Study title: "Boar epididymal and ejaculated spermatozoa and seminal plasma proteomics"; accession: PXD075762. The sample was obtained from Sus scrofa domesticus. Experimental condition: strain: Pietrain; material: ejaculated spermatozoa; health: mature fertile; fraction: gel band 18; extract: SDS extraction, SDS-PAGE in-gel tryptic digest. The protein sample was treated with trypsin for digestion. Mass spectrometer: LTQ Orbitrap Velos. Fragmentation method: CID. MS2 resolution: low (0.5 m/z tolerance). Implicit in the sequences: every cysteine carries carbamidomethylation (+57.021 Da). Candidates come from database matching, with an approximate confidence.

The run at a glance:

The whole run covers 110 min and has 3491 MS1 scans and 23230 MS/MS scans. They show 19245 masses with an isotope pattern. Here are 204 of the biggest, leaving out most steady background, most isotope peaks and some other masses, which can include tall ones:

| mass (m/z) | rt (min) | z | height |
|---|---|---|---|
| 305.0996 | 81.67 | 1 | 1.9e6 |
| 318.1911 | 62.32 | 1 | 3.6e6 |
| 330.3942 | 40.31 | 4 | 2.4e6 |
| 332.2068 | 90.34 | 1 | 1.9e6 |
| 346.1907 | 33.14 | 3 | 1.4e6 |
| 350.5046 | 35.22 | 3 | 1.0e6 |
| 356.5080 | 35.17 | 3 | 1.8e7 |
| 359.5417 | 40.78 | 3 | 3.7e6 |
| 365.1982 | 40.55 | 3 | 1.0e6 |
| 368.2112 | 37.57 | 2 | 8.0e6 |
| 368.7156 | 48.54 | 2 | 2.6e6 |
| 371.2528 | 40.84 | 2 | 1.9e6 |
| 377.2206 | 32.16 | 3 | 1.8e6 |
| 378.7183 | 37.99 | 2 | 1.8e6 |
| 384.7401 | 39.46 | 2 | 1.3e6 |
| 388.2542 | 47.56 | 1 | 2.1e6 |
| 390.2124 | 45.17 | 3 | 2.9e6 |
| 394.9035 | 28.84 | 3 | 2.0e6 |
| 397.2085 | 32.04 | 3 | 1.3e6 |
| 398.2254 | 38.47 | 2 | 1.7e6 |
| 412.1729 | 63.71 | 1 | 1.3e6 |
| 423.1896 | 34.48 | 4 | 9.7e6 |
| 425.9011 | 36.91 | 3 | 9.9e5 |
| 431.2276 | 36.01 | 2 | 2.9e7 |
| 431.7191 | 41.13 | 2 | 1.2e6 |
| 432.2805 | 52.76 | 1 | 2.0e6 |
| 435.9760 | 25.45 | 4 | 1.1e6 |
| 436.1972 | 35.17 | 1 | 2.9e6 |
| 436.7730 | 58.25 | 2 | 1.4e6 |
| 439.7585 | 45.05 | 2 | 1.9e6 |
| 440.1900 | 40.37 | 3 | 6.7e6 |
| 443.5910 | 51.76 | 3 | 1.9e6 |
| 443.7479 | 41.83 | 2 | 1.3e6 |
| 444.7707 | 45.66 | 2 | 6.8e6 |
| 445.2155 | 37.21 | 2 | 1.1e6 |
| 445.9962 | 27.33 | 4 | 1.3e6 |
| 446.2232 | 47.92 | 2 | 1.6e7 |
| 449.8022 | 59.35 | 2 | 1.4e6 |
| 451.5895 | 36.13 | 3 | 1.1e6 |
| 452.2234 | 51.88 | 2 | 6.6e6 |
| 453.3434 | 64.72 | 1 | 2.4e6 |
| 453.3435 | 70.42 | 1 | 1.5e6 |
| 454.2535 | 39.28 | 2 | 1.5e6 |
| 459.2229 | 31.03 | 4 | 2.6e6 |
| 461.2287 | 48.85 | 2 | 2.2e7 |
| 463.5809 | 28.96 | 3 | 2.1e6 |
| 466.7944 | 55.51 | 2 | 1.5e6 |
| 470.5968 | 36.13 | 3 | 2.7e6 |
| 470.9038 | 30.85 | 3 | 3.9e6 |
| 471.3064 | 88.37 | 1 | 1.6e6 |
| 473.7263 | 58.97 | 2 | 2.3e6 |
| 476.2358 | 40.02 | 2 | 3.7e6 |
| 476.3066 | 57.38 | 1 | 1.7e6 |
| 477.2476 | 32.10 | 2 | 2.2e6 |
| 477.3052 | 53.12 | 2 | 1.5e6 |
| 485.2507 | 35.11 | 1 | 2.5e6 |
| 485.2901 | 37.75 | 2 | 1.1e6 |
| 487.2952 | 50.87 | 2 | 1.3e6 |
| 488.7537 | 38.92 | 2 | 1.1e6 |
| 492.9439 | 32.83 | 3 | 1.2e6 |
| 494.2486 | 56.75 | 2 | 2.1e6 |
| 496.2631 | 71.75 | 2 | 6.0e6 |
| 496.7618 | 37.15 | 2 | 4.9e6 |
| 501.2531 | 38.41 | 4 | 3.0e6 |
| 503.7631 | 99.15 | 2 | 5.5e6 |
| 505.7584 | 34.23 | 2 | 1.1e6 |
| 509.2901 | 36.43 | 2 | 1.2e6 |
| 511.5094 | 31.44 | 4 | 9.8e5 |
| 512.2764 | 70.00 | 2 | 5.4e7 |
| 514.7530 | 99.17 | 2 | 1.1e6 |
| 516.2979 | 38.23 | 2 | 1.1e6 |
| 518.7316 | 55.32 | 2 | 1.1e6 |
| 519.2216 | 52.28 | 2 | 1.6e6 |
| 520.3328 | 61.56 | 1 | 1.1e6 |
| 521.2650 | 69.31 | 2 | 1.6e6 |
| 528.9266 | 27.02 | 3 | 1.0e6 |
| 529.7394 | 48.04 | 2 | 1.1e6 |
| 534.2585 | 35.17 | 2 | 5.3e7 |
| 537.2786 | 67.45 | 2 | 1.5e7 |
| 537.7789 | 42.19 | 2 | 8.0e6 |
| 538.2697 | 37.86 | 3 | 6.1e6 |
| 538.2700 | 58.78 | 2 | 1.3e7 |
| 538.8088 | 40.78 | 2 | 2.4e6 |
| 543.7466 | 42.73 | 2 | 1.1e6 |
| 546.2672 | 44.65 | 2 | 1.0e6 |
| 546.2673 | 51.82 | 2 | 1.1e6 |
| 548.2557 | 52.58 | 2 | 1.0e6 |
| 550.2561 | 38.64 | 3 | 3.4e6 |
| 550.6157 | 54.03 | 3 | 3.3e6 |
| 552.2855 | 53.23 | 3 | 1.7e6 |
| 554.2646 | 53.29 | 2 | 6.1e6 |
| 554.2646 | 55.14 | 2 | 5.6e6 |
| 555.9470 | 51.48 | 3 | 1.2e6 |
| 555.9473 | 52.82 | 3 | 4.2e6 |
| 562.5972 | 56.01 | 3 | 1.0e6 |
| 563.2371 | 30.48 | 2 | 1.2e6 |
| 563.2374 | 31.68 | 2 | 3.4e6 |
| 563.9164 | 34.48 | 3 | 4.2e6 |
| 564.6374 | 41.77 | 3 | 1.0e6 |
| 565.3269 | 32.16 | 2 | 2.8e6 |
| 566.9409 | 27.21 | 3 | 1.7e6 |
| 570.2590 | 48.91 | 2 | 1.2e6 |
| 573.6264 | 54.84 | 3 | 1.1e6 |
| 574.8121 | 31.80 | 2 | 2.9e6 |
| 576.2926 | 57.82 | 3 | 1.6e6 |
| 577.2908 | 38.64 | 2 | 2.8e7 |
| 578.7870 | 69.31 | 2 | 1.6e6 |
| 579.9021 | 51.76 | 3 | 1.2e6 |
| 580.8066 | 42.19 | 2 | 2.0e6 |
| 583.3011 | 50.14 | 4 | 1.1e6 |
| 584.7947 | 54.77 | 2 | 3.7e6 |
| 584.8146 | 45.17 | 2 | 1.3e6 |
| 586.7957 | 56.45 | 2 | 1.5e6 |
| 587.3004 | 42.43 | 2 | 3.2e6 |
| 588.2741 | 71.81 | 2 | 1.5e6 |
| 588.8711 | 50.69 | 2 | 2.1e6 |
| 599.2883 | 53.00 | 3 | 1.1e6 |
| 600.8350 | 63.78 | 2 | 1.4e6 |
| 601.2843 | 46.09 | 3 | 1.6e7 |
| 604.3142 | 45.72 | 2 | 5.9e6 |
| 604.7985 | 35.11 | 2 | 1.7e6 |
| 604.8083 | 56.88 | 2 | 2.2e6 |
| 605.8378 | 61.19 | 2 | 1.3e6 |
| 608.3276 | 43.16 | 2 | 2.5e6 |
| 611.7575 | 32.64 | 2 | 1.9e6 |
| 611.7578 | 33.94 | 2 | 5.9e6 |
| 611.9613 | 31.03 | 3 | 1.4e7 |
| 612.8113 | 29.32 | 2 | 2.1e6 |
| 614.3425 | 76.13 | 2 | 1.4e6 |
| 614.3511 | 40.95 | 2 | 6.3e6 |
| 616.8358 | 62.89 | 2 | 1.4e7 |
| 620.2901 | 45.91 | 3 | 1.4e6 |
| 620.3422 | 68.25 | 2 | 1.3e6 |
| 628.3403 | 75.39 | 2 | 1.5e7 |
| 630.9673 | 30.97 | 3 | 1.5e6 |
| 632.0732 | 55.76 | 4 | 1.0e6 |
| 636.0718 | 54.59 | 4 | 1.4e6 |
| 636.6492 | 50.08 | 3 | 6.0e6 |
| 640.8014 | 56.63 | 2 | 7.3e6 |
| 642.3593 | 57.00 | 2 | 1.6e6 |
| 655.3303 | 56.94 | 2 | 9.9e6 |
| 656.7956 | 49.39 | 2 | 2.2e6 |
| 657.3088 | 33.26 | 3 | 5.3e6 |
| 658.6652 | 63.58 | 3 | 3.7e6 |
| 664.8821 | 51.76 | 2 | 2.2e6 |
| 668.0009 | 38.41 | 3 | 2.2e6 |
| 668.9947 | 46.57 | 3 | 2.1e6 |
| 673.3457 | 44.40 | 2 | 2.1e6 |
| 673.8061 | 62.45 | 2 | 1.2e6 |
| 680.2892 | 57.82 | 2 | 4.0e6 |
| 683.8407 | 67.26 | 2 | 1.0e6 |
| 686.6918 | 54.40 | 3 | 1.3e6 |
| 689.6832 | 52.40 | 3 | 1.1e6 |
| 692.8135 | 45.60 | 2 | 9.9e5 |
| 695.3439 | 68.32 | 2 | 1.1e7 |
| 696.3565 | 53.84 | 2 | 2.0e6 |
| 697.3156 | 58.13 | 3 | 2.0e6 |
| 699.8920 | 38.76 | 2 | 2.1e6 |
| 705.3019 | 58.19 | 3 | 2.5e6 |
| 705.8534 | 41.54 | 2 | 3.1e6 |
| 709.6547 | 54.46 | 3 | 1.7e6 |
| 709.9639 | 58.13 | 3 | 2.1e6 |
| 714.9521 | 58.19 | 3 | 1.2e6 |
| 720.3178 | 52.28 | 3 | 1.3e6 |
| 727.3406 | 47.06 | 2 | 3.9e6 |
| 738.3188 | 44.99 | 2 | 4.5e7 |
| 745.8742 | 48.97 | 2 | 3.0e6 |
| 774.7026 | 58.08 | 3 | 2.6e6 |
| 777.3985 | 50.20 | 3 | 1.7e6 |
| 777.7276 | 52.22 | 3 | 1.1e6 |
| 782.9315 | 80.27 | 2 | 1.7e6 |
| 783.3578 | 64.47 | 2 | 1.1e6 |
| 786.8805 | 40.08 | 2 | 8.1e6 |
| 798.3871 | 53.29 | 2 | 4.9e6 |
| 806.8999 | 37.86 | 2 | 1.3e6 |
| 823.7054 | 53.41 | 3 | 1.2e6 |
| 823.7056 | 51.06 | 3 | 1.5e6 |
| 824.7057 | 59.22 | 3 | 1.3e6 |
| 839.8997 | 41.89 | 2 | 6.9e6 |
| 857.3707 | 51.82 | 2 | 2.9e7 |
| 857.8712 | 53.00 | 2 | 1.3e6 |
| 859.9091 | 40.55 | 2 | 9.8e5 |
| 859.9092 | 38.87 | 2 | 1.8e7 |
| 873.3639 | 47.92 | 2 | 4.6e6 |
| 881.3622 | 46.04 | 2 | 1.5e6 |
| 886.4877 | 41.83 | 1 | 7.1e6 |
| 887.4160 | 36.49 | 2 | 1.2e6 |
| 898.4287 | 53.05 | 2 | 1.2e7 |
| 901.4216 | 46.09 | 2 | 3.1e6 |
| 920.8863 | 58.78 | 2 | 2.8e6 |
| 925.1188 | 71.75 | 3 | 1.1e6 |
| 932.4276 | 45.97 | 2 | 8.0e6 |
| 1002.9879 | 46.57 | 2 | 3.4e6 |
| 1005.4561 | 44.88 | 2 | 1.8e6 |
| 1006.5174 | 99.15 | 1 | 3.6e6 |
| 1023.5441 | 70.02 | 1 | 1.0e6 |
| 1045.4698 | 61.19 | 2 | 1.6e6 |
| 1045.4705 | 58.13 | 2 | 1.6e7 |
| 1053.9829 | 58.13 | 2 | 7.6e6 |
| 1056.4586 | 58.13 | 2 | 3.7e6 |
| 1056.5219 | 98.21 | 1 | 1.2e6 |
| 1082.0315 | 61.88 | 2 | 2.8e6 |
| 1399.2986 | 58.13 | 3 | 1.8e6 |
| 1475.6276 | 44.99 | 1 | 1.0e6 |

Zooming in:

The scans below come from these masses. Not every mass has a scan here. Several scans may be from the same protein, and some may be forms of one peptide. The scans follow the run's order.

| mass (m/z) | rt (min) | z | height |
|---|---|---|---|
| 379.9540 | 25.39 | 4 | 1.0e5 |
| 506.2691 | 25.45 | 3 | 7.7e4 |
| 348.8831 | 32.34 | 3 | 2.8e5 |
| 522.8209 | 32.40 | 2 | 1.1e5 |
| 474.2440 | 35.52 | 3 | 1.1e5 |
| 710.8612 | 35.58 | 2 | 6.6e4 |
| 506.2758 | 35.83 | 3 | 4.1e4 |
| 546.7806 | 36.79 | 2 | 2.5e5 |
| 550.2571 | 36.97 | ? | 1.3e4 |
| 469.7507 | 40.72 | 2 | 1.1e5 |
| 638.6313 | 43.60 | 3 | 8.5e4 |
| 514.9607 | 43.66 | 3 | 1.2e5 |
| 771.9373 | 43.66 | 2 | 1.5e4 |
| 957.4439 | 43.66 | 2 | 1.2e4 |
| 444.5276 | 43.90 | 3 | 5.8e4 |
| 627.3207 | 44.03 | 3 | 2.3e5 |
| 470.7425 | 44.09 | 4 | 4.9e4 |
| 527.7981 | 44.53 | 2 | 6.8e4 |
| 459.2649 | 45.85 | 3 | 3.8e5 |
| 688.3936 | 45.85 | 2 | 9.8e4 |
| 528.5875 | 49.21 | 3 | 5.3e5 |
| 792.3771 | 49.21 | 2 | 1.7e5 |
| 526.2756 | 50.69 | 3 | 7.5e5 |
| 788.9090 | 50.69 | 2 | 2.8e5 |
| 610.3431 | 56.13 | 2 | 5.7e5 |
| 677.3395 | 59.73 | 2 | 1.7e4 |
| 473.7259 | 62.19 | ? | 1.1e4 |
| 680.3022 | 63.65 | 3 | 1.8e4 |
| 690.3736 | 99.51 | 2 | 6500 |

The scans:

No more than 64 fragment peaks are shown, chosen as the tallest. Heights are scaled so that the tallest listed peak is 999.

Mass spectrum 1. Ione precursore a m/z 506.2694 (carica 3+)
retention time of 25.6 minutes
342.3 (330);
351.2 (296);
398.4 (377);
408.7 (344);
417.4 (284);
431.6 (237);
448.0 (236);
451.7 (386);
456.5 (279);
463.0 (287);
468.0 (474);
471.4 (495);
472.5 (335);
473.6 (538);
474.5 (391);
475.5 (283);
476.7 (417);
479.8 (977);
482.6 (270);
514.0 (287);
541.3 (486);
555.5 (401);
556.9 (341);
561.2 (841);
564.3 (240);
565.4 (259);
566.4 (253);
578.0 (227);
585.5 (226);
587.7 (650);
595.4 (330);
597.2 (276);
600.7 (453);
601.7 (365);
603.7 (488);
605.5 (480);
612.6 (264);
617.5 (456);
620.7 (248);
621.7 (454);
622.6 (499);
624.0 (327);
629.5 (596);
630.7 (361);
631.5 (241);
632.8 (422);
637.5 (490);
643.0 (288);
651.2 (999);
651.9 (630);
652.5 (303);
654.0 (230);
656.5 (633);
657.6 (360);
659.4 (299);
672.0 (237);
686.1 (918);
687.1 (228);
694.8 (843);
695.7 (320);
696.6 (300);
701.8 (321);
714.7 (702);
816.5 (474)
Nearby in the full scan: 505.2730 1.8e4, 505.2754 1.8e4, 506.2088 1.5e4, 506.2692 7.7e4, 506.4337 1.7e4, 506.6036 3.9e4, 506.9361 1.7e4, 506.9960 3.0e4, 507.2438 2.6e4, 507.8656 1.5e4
Best candidate: SKKFPLCDGSHIK
Probability: 99%
Also possible: -
Source protein: CDGSH iron-sulfur domain-containing protein 2 (A0A8D1FI88)
Peak annotations: [(351.2, "b6++"), (408.7, "y7++"), (431.6, "b7++"), (514.0, "y9++"), (541.3, "y5"), (561.2, "b10++"), (587.7, "y10++"), (629.5, "b11++"), (656.5, "y6"), (657.6, "y6 isotope"), (686.1, "b12++"), (816.5, "y7")]

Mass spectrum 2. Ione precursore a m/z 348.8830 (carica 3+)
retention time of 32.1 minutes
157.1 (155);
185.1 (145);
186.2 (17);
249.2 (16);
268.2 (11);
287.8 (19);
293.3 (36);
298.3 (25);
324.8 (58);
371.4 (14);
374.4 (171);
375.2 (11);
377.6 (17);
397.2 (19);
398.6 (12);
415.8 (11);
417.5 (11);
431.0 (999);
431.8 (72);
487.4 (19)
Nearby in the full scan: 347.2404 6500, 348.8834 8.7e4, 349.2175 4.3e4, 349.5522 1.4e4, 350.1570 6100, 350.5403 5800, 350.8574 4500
Best candidate: ALLVLM[+15.9949]GRR
Probability: 99%
Also possible: -
Source protein: Profilin (PFN3, K4IWU4)
Peak annotations: [(157.1, "a2 or y1-H2O"), (185.1, "b2"), (298.3, "b3"), (324.8, "y5++"), (374.4, "y6++"), (431.0, "y7++")]

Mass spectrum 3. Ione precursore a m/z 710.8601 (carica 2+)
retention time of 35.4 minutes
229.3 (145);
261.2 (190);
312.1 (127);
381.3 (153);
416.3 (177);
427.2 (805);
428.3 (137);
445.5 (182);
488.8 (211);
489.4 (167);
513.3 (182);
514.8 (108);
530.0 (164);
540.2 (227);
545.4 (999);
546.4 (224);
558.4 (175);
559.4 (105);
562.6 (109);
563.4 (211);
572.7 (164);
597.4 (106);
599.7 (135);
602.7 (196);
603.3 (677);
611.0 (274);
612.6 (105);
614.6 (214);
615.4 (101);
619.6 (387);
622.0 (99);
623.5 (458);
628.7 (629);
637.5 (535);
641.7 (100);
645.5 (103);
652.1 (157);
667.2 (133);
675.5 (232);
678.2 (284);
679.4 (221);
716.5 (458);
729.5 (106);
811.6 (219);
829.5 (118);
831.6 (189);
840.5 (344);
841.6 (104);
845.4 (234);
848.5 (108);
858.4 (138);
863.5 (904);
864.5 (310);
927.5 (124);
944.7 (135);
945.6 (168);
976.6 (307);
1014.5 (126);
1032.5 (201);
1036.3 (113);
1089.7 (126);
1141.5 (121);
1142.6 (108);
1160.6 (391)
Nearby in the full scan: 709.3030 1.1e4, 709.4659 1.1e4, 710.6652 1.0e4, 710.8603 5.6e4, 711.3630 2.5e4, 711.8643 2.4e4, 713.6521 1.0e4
Best candidate: ESIDLGKN[+0.9840]SSKLE
Probability: 99%
Also possible: -
Source protein: Adrenodoxin, mitochondrial (FDX1, P00258)
Peak annotations: [(261.2, "y2"), (427.2, "b4-H2O"), (428.3, "b4-H2O isotope"), (488.8, "y9++"), (540.2, "b5-H2O"), (558.4, "b5"), (563.4, "y5"), (597.4, "b6-H2O"), (603.3, "y11++"), (637.5, "b12++ or y12-H2O++"), (840.5, "b8-H2O"), (841.6, "b8-H2O isotope"), (858.4, "b8"), (863.5, "y8"), (864.5, "y8 isotope"), (927.5, "b9-H2O"), (945.6, "b9"), (976.6, "y9"), (1014.5, "b10-H2O"), (1032.5, "b10"), (1160.6, "b11")]

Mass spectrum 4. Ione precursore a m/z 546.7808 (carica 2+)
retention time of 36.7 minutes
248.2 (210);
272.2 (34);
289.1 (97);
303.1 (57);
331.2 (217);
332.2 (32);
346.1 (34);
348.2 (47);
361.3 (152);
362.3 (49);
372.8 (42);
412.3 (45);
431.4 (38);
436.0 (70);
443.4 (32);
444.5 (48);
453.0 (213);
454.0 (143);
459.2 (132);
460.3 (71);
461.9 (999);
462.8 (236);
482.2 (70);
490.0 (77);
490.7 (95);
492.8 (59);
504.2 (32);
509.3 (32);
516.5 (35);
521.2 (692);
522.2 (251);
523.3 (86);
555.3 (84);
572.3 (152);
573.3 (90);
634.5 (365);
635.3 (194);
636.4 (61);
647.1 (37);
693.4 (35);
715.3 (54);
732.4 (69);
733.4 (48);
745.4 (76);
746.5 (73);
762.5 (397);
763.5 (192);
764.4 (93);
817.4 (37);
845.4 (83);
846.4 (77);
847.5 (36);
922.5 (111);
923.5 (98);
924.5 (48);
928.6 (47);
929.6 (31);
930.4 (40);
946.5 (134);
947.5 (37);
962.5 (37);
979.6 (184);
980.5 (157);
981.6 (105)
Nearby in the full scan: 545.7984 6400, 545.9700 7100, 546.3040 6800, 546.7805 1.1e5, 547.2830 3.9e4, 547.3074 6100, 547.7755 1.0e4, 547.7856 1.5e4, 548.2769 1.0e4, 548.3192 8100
Best candidate: LGCQICLTK
Probability: 99%
Also possible: -
Source protein: Adrenodoxin, mitochondrial (FDX1, P00258)
Peak annotations: [(248.2, "y2"), (303.1, "a3"), (331.2, "b3"), (361.3, "y3"), (362.3, "y3 isotope"), (459.2, "b4"), (461.9, "y7++"), (504.2, "y4-NH3"), (521.2, "y4"), (522.2, "y4 isotope"), (555.3, "b5-NH3"), (572.3, "b5"), (634.5, "y5"), (635.3, "y5 isotope"), (715.3, "b6-NH3"), (732.4, "b6"), (745.4, "y6-NH3"), (762.5, "y6"), (763.5, "y6 isotope"), (817.4, "a7"), (845.4, "b7"), (922.5, "y7"), (928.6, "b8-H2O"), (946.5, "b8"), (947.5, "b8 isotope"), (962.5, "y8-NH3"), (979.6, "y8")]

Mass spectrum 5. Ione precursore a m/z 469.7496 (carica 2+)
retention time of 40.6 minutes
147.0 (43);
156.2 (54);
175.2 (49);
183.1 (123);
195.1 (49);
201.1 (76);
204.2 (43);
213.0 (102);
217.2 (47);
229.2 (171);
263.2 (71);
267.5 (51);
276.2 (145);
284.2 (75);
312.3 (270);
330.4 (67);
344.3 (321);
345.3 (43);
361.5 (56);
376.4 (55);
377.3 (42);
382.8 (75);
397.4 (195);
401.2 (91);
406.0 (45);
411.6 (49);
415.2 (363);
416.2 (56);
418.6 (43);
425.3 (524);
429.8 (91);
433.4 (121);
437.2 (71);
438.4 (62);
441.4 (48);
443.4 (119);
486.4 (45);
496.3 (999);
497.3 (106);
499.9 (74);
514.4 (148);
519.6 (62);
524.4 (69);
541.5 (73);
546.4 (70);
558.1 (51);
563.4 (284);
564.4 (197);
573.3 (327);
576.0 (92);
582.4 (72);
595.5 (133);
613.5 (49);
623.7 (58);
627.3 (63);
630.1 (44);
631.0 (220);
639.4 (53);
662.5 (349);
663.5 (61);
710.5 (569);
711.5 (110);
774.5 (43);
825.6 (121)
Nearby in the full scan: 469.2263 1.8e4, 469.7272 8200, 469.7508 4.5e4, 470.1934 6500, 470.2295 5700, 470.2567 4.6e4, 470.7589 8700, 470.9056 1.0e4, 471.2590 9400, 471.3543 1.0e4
Best candidate: IDDVAIVGH
Probability: 99%
Also possible: -
Source protein: Profilin (PFN3, K4IWU4)
Peak annotations: [(156.2, "y1"), (201.1, "a2"), (229.2, "b2"), (312.3, "y3"), (344.3, "b3"), (425.3, "y4"), (443.4, "b4"), (496.3, "y5"), (497.3, "y5 isotope"), (514.4, "b5"), (595.5, "y6"), (710.5, "y7"), (711.5, "y7 isotope"), (825.6, "y8")]

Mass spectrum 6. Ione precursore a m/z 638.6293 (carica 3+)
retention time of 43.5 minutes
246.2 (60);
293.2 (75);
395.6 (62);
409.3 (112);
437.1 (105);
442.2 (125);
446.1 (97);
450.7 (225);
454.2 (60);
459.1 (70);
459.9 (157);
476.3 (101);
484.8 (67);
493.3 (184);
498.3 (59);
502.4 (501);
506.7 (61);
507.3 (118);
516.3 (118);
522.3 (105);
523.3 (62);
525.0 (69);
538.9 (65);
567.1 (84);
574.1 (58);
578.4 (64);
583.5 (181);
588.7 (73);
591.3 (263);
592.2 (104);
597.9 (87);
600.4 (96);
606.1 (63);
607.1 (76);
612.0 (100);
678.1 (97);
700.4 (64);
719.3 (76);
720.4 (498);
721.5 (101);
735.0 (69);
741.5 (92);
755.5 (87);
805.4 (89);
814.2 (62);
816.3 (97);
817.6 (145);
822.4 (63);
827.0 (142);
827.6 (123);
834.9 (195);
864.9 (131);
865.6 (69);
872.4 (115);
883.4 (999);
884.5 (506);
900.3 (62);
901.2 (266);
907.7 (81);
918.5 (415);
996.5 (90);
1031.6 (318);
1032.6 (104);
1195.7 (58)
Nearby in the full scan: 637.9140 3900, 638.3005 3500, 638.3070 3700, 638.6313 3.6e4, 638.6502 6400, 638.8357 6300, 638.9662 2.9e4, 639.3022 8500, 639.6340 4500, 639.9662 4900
Best candidate: LGLM[+15.9949]RDDTIYEDDDVK
Probability: 99%
Also possible: -
Source protein: Cytochrome b-c1 complex subunit 7 (UQCRB, A0A4X1U2M7)
Peak annotations: [(246.2, "y2"), (409.3, "b7++"), (442.2, "y7++"), (450.7, "b8-H2O++"), (459.9, "b8++"), (476.3, "y4"), (507.3, "b9-H2O++"), (516.3, "b9++"), (591.3, "y5"), (592.2, "y5 isotope"), (597.9, "b10++ or y10-H2O++"), (720.4, "y6"), (721.5, "y6 isotope"), (816.3, "y13++"), (834.9, "b14++"), (872.4, "y14++"), (883.4, "y7"), (901.2, "y15++"), (918.5, "b8"), (996.5, "y8"), (1031.6, "b9"), (1032.6, "b9 isotope")]

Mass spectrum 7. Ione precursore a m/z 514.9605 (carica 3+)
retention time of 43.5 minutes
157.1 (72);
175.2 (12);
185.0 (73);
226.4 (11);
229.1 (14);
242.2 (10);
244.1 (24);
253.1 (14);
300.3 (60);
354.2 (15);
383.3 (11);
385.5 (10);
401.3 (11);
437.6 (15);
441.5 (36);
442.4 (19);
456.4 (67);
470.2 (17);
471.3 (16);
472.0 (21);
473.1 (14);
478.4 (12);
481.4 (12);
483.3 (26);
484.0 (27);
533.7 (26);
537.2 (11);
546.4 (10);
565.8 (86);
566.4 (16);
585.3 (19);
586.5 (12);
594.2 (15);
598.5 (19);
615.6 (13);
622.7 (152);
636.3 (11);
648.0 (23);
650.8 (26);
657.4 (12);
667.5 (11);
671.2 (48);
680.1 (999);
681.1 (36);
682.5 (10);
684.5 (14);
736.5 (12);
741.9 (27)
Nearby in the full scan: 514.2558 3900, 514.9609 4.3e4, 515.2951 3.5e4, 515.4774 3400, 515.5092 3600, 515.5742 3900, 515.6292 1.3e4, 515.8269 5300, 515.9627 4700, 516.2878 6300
Best candidate: ALDLTM[+15.9949]RQQILPK
Probability: 95%
Also possible: -
Source protein: Cytochrome b-c1 complex subunit 7 (UQCRB, A0A4X1U2M7)
Peak annotations: [(157.1, "a2"), (185.0, "b2"), (244.1, "y2"), (300.3, "b3"), (565.8, "y9++"), (622.7, "y10++"), (680.1, "y11++")]

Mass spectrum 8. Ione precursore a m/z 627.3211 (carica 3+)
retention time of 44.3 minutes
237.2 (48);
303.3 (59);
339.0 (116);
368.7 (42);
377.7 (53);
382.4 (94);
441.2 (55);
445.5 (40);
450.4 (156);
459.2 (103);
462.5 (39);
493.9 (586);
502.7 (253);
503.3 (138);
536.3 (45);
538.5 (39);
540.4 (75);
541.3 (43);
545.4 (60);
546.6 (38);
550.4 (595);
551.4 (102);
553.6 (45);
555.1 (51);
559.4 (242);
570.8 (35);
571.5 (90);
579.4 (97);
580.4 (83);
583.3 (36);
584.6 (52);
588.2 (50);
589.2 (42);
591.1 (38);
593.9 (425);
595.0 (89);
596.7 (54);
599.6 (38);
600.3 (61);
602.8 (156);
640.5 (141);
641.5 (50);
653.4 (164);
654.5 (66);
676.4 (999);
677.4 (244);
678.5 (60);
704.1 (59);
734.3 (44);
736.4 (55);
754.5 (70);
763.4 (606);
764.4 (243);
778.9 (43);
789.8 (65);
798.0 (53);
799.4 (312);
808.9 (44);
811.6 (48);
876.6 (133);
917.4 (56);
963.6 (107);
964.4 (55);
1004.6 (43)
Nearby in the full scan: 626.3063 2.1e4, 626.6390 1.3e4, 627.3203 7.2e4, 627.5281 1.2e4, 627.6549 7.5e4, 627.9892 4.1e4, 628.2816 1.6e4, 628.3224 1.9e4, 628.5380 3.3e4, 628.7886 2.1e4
Best candidate: M[+15.9949]RHVITYSLSPFEQR
Probability: 99%
Also possible: -
Source protein: Cytochrome b-c1 complex subunit 8 (UQCRQ, A0A8D0SHY6)
Peak annotations: [(303.3, "y2"), (339.0, "y5++"), (377.7, "b6++"), (382.4, "y6++"), (441.2, "b3"), (450.4, "b7-H2O++"), (459.2, "b7++"), (493.9, "b8-H2O++"), (502.7, "b8++"), (540.4, "b4"), (550.4, "b9-H2O++"), (559.4, "b9++"), (579.4, "y4"), (593.9, "b10-H2O++"), (602.8, "b10++"), (653.4, "b5"), (654.5, "b5 isotope"), (676.4, "y5"), (677.4, "y5 isotope"), (736.4, "b6-H2O"), (754.5, "b6"), (763.4, "y6"), (764.4, "y6 isotope"), (876.6, "y7"), (917.4, "b7"), (963.6, "y8"), (964.4, "y8 isotope"), (1004.6, "b8")]

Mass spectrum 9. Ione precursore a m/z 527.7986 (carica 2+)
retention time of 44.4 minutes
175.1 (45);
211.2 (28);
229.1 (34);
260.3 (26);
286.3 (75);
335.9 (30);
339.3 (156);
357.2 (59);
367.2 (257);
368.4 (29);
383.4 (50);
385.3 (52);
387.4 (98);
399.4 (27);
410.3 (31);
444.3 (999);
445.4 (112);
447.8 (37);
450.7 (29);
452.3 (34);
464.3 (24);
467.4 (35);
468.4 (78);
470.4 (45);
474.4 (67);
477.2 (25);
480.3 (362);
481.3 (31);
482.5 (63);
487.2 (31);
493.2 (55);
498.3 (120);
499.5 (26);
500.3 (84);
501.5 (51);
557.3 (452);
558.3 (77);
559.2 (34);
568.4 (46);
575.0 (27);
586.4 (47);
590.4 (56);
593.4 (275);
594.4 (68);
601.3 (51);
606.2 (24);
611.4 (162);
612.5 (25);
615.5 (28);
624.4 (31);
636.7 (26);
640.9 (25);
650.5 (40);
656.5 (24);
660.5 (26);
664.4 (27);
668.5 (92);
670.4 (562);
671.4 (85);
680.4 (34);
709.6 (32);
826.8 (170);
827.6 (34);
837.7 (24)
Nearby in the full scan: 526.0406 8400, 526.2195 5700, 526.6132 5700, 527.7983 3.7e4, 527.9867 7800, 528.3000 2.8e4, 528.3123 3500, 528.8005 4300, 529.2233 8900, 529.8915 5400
Best candidate: EVGVLIGPDR
Probability: 99%
Also possible: -
Source protein: Profilin (PFN3, K4IWU4)
Peak annotations: [(175.1, "y1"), (211.2, "b2-H2O"), (229.1, "b2"), (286.3, "b3"), (357.2, "a4"), (367.2, "b4-H2O"), (385.3, "b4"), (387.4, "y3"), (444.3, "y4"), (445.4, "y4 isotope"), (480.3, "b5-H2O"), (481.3, "b5-H2O isotope"), (498.3, "b5"), (499.5, "b5 isotope"), (557.3, "y5"), (558.3, "y5 isotope"), (593.4, "b6-H2O"), (594.4, "b6-H2O isotope"), (611.4, "b6"), (612.5, "b6 isotope"), (650.5, "b7-H2O"), (668.5, "b7"), (670.4, "y6"), (671.4, "y6 isotope"), (826.8, "y8"), (827.6, "y8 isotope")]

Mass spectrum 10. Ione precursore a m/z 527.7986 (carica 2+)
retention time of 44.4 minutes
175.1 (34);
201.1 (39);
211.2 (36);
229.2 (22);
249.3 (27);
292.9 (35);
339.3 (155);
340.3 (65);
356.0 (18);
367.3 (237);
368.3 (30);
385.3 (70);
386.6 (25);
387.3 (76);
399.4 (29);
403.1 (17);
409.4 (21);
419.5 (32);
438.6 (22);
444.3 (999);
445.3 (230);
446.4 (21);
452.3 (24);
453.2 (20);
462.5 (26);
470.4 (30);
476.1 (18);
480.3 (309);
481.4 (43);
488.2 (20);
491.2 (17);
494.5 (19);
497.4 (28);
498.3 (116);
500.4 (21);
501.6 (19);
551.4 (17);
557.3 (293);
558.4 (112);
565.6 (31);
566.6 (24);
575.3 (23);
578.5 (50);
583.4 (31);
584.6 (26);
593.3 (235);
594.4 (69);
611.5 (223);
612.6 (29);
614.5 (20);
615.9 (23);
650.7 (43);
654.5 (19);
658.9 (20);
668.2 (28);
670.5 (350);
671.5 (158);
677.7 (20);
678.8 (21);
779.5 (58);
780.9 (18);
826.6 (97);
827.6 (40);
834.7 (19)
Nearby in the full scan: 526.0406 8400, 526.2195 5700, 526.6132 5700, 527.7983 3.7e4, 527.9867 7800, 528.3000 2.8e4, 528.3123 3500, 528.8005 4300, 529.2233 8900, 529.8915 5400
The same precursor as scan 9 and at about the same time. The peaks in common include scan 9's b5, b6, y1, y3, y4, y5, y6 and y8.
Best candidate: EVGVLIGPDR
Probability: 99%
Also possible: -
Source protein: Profilin (PFN3, K4IWU4)
Peak annotations: [(175.1, "y1"), (201.1, "a2"), (211.2, "b2-H2O"), (229.2, "b2"), (367.3, "b4-H2O"), (385.3, "b4"), (387.3, "y3"), (444.3, "y4"), (445.3, "y4 isotope"), (470.4, "a5"), (480.3, "b5-H2O"), (481.4, "b5-H2O isotope"), (498.3, "b5"), (557.3, "y5"), (558.4, "y5 isotope"), (583.4, "a6"), (593.3, "b6-H2O"), (594.4, "b6-H2O isotope"), (611.5, "b6"), (612.6, "b6 isotope"), (670.5, "y6"), (671.5, "y6 isotope"), (826.6, "y8"), (827.6, "y8 isotope")]

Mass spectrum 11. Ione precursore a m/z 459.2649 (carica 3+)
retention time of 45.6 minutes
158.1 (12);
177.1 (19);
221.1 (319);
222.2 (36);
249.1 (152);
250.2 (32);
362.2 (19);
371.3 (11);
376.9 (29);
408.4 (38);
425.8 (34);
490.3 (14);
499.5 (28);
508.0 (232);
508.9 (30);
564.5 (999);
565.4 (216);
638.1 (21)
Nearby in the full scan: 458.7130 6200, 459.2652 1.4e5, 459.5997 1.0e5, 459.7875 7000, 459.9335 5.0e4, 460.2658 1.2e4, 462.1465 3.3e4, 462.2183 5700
Best candidate: TFLQAGLSVAGRR
Probability: 90%
Also possible: -
Source protein: Profilin (PFN3, K4IWU4)
Peak annotations: [(221.1, "a2"), (249.1, "b2"), (362.2, "b3"), (376.9, "y11+++"), (408.4, "y8++"), (425.8, "y12+++"), (490.3, "b4"), (508.0, "y10++"), (564.5, "y11++"), (638.1, "y12++")]

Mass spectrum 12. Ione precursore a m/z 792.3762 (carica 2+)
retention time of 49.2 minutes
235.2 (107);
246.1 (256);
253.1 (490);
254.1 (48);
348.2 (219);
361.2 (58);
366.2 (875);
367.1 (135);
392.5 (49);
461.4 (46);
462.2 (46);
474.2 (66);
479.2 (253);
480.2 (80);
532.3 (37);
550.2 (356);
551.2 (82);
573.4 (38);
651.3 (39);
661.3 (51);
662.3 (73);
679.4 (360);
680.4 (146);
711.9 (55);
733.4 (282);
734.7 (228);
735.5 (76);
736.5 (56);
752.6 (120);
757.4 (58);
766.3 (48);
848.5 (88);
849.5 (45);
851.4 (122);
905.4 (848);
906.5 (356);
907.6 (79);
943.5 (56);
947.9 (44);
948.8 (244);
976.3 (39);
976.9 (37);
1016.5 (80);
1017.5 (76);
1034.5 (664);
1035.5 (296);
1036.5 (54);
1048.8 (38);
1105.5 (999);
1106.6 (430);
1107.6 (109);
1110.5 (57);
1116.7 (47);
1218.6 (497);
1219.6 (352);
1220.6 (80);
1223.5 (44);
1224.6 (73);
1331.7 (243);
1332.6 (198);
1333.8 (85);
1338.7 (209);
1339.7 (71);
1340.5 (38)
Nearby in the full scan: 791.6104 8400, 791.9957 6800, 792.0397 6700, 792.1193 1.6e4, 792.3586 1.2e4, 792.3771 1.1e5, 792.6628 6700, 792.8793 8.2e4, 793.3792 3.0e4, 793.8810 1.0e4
Best candidate: DHLLAEGDCVLDAR
Probability: 99%
Also possible: -
Source protein: Profilin (PFN3, K4IWU4)
Peak annotations: [(235.2, "b2-H2O"), (246.1, "y2"), (253.1, "b2"), (348.2, "b3-H2O"), (361.2, "y3"), (366.2, "b3"), (367.1, "b3 isotope"), (461.4, "b4-H2O"), (474.2, "y4"), (479.2, "b4"), (480.2, "b4 isotope"), (532.3, "b5-H2O"), (550.2, "b5"), (551.2, "b5 isotope"), (573.4, "y5"), (651.3, "a6"), (661.3, "b6-H2O"), (679.4, "b6"), (680.4, "b6 isotope"), (733.4, "y6"), (848.5, "y7"), (849.5, "y7 isotope"), (851.4, "b8"), (905.4, "y8"), (906.5, "y8 isotope"), (1016.5, "y9-H2O"), (1034.5, "y9"), (1035.5, "y9 isotope"), (1105.5, "y10"), (1106.6, "y10 isotope"), (1110.5, "b10"), (1218.6, "y11"), (1219.6, "y11 isotope"), (1223.5, "b11"), (1331.7, "y12"), (1332.6, "y12 isotope"), (1338.7, "b12"), (1339.7, "b12 isotope")]

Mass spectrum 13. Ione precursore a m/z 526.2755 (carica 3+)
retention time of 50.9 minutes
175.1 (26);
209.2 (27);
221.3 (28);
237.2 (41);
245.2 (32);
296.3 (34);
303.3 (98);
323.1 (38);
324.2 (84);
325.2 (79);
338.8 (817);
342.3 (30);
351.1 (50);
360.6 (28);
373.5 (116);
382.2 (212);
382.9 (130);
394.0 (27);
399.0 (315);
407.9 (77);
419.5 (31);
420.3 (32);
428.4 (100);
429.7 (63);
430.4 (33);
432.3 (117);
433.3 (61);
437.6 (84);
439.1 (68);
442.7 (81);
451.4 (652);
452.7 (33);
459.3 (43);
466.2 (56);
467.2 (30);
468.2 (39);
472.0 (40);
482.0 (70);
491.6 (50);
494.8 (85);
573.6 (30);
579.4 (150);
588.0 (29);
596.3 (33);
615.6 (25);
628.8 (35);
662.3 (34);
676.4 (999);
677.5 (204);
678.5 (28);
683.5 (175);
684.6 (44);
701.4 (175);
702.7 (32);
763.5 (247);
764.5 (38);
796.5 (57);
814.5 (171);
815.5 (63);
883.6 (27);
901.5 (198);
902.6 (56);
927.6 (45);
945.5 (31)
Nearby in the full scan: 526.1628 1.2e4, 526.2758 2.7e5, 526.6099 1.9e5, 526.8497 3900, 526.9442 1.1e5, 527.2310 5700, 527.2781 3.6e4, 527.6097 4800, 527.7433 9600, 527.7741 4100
Relative to scan 8, the neutral mass is about 303.14 Da lighter. Shared peaks include that scan's y2, y4, y5, y5++, y6 and y6++. Moved by the same mass, divided by the ion's charge: that scan's b4 to 237.2 (b2 here), b8 to 701.4 (b6 here), b9++ to 407.9 (b7++ here).
Best candidate: HVITYSLSPFEQR
Probability: 99%
Also possible: -
Source protein: Cytochrome b-c1 complex subunit 8 (UQCRQ, A0A8D0SHY6)
Peak annotations: [(175.1, "y1"), (237.2, "b2"), (303.3, "y2"), (338.8, "y5++"), (373.5, "y6-H2O++"), (382.2, "y6++"), (399.0, "b7-H2O++"), (407.9, "b7++"), (432.3, "y3"), (451.4, "b8++ or b4"), (579.4, "y4"), (676.4, "y5"), (677.5, "y5 isotope"), (683.5, "b6-H2O"), (684.6, "b6-H2O isotope"), (701.4, "b6"), (763.5, "y6"), (764.5, "y6 isotope"), (814.5, "b7"), (815.5, "b7 isotope"), (901.5, "b8"), (902.6, "b8 isotope")]

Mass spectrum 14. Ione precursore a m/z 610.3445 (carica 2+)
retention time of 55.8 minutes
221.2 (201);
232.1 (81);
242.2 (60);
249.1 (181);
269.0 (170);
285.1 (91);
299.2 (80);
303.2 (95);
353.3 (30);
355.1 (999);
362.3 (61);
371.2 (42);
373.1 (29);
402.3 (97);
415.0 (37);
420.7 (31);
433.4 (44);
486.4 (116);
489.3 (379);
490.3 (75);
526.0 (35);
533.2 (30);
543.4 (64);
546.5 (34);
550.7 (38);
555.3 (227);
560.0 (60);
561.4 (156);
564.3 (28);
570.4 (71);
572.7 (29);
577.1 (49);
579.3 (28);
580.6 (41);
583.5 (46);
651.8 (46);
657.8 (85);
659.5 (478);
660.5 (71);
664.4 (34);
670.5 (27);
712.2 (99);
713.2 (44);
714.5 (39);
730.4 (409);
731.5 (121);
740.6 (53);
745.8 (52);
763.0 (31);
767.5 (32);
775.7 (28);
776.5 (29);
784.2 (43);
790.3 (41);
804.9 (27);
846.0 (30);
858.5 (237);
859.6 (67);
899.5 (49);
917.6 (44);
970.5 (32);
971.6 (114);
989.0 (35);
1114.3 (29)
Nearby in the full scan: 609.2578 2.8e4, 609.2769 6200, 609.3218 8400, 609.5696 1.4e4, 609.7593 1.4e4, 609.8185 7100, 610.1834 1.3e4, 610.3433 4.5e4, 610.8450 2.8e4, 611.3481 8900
Against scan 11, the neutral mass is about 156.10 Da lighter. The peaks in common include that scan's b2, b3 and b4. Moved by the same mass, divided by the ion's charge: that scan's y11++ to 486.4 (y10++ here), y12++ to 560.0 (y11++ here).
Best candidate: TFLQAGLSVAGR
Probability: 99%
Also possible: -
Source protein: Profilin (PFN3, K4IWU4)
Peak annotations: [(221.2, "a2"), (232.1, "y2"), (249.1, "b2"), (285.1, "y3-H2O"), (303.2, "y3"), (362.3, "b3"), (402.3, "y4"), (486.4, "y10++"), (489.3, "y5"), (490.3, "b4"), (543.4, "b5-H2O"), (560.0, "y11++"), (561.4, "b5"), (659.5, "y7"), (660.5, "y7 isotope"), (714.5, "b7-NH3"), (730.4, "y8"), (858.5, "y9"), (859.6, "y9 isotope"), (899.5, "b9-H2O"), (917.6, "b9"), (970.5, "b10-H2O"), (971.6, "y10")]

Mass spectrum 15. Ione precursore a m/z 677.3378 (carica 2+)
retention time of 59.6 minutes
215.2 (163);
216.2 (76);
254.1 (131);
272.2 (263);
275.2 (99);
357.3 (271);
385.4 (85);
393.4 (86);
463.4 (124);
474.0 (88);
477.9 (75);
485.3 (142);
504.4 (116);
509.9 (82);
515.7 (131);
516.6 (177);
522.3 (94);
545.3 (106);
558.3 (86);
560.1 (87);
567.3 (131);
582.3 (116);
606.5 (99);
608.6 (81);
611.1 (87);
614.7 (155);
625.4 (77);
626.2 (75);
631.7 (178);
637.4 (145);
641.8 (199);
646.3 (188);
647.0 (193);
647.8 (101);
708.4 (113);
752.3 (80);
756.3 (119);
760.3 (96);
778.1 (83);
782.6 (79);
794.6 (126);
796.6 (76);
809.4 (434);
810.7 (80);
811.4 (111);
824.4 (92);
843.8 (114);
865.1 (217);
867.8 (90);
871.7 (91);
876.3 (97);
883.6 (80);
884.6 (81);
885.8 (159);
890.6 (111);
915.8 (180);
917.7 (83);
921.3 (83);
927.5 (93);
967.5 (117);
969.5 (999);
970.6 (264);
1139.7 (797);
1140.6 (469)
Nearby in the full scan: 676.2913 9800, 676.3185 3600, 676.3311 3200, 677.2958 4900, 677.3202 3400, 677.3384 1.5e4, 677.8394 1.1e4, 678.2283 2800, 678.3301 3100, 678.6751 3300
Best candidate: TLGLCTADEVFK
Probability: 98%
Also possible: -
Source protein: Pseudouridine synthase 7 (PUS7, A0A8D0SMS0)
Peak annotations: [(215.2, "b2"), (272.2, "b3"), (357.3, "a4"), (385.4, "b4"), (393.4, "y3"), (485.3, "y8++"), (522.3, "y4"), (545.3, "b5"), (637.4, "y5"), (646.3, "b6"), (708.4, "y6"), (809.4, "y7"), (969.5, "y8"), (970.6, "y8 isotope"), (1139.7, "y10"), (1140.6, "y10 isotope")]

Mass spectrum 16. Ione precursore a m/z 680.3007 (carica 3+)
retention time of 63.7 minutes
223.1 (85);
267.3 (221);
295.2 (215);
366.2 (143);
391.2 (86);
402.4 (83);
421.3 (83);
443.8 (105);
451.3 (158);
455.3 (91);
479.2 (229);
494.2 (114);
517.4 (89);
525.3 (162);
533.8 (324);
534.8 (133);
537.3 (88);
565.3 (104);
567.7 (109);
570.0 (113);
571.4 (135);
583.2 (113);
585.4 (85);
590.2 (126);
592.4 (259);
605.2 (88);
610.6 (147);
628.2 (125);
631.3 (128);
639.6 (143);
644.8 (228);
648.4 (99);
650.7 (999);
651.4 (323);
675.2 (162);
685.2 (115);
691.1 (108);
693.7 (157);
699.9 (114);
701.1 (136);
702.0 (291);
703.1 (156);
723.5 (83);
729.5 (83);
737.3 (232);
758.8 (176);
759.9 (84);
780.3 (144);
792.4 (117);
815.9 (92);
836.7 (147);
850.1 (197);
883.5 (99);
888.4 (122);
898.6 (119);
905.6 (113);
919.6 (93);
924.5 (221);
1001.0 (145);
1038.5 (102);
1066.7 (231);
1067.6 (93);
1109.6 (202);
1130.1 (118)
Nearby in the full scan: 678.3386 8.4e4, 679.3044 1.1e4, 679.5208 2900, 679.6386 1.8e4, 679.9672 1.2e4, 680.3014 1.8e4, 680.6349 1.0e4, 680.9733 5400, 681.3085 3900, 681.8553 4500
Best candidate: no reliable match

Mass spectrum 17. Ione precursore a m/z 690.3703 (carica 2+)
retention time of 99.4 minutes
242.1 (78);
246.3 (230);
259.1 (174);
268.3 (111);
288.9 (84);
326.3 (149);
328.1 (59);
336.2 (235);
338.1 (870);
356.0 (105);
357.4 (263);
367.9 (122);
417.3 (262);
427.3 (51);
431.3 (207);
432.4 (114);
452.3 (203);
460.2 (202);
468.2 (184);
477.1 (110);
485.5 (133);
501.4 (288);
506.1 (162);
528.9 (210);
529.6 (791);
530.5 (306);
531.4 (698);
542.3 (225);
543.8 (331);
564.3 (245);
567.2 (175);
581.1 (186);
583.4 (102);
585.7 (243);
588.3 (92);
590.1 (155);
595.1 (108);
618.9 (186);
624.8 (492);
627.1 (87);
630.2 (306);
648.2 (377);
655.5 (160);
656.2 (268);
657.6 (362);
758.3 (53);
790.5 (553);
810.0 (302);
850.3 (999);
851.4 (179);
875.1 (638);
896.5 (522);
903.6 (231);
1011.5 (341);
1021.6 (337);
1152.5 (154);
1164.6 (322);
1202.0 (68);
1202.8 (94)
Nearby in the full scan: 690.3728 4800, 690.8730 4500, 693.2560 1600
Best candidate: no peptide assigned

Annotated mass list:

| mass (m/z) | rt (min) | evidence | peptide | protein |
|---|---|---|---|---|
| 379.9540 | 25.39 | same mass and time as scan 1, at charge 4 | SKKFPLCDGSHIK | CDGSH iron-sulfur domain-containing protein 2 (A0A8D1FI88) |
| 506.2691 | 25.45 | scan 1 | SKKFPLCDGSHIK | CDGSH iron-sulfur domain-containing protein 2 (A0A8D1FI88) |
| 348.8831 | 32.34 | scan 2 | ALLVLM[+15.9949]GRR | PFN3 |
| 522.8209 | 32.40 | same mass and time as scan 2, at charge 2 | ALLVLM[+15.9949]GRR | PFN3 |
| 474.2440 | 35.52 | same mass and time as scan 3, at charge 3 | ESIDLGKN[+0.9840]SSKLE | FDX1 |
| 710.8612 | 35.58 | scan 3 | ESIDLGKN[+0.9840]SSKLE | FDX1 |
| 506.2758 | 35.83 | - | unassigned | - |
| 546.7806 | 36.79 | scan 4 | LGCQICLTK | FDX1 |
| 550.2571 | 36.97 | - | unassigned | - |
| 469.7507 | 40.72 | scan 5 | IDDVAIVGH | PFN3 |
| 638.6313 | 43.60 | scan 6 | LGLM[+15.9949]RDDTIYEDDDVK | UQCRB |
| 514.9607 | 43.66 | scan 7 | ALDLTM[+15.9949]RQQILPK | UQCRB |
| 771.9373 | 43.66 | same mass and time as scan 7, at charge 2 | ALDLTM[+15.9949]RQQILPK | UQCRB |
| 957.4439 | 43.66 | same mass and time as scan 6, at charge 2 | LGLM[+15.9949]RDDTIYEDDDVK | UQCRB |
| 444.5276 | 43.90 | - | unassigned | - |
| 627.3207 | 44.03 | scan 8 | M[+15.9949]RHVITYSLSPFEQR | UQCRQ |
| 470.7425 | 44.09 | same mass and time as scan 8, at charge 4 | M[+15.9949]RHVITYSLSPFEQR | UQCRQ |
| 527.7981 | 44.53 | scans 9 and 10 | EVGVLIGPDR | PFN3 |
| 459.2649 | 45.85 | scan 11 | TFLQAGLSVAGRR | PFN3 |
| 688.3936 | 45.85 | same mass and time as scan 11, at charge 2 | TFLQAGLSVAGRR | PFN3 |
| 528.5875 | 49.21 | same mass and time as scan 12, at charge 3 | DHLLAEGDCVLDAR | PFN3 |
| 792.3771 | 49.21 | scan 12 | DHLLAEGDCVLDAR | PFN3 |
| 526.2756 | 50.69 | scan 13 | HVITYSLSPFEQR | UQCRQ |
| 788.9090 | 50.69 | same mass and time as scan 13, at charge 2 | HVITYSLSPFEQR | UQCRQ |
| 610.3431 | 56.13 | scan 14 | TFLQAGLSVAGR | PFN3 |
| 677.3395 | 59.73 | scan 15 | TLGLCTADEVFK | PUS7 |
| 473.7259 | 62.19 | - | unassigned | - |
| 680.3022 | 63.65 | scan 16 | unassigned | - |
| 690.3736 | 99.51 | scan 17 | unassigned | - |

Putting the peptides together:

- Scans 2, 5, 9, 10, 11, 12 and 14: 6 peptides of Profilin (PFN3, K4IWU4). These scans cover residues 17-25, 47-56, 58-70, 76-89 and 106-114 of its 137 residues.
- Scans 3 and 4: 2 peptides of Adrenodoxin, mitochondrial (FDX1, P00258). These scans cover residues 148-156 and 174-186 of its 186 residues.
- Scans 6 and 7: 2 peptides of Cytochrome b-c1 complex subunit 7 (UQCRB, A0A4X1U2M7). These scans cover residues 30-45 and 66-78 of its 111 residues.
- Scans 8 and 13: 2 peptides of Cytochrome b-c1 complex subunit 8 (UQCRQ, A0A8D0SHY6). These scans cover residues 11-25 of its 82 residues.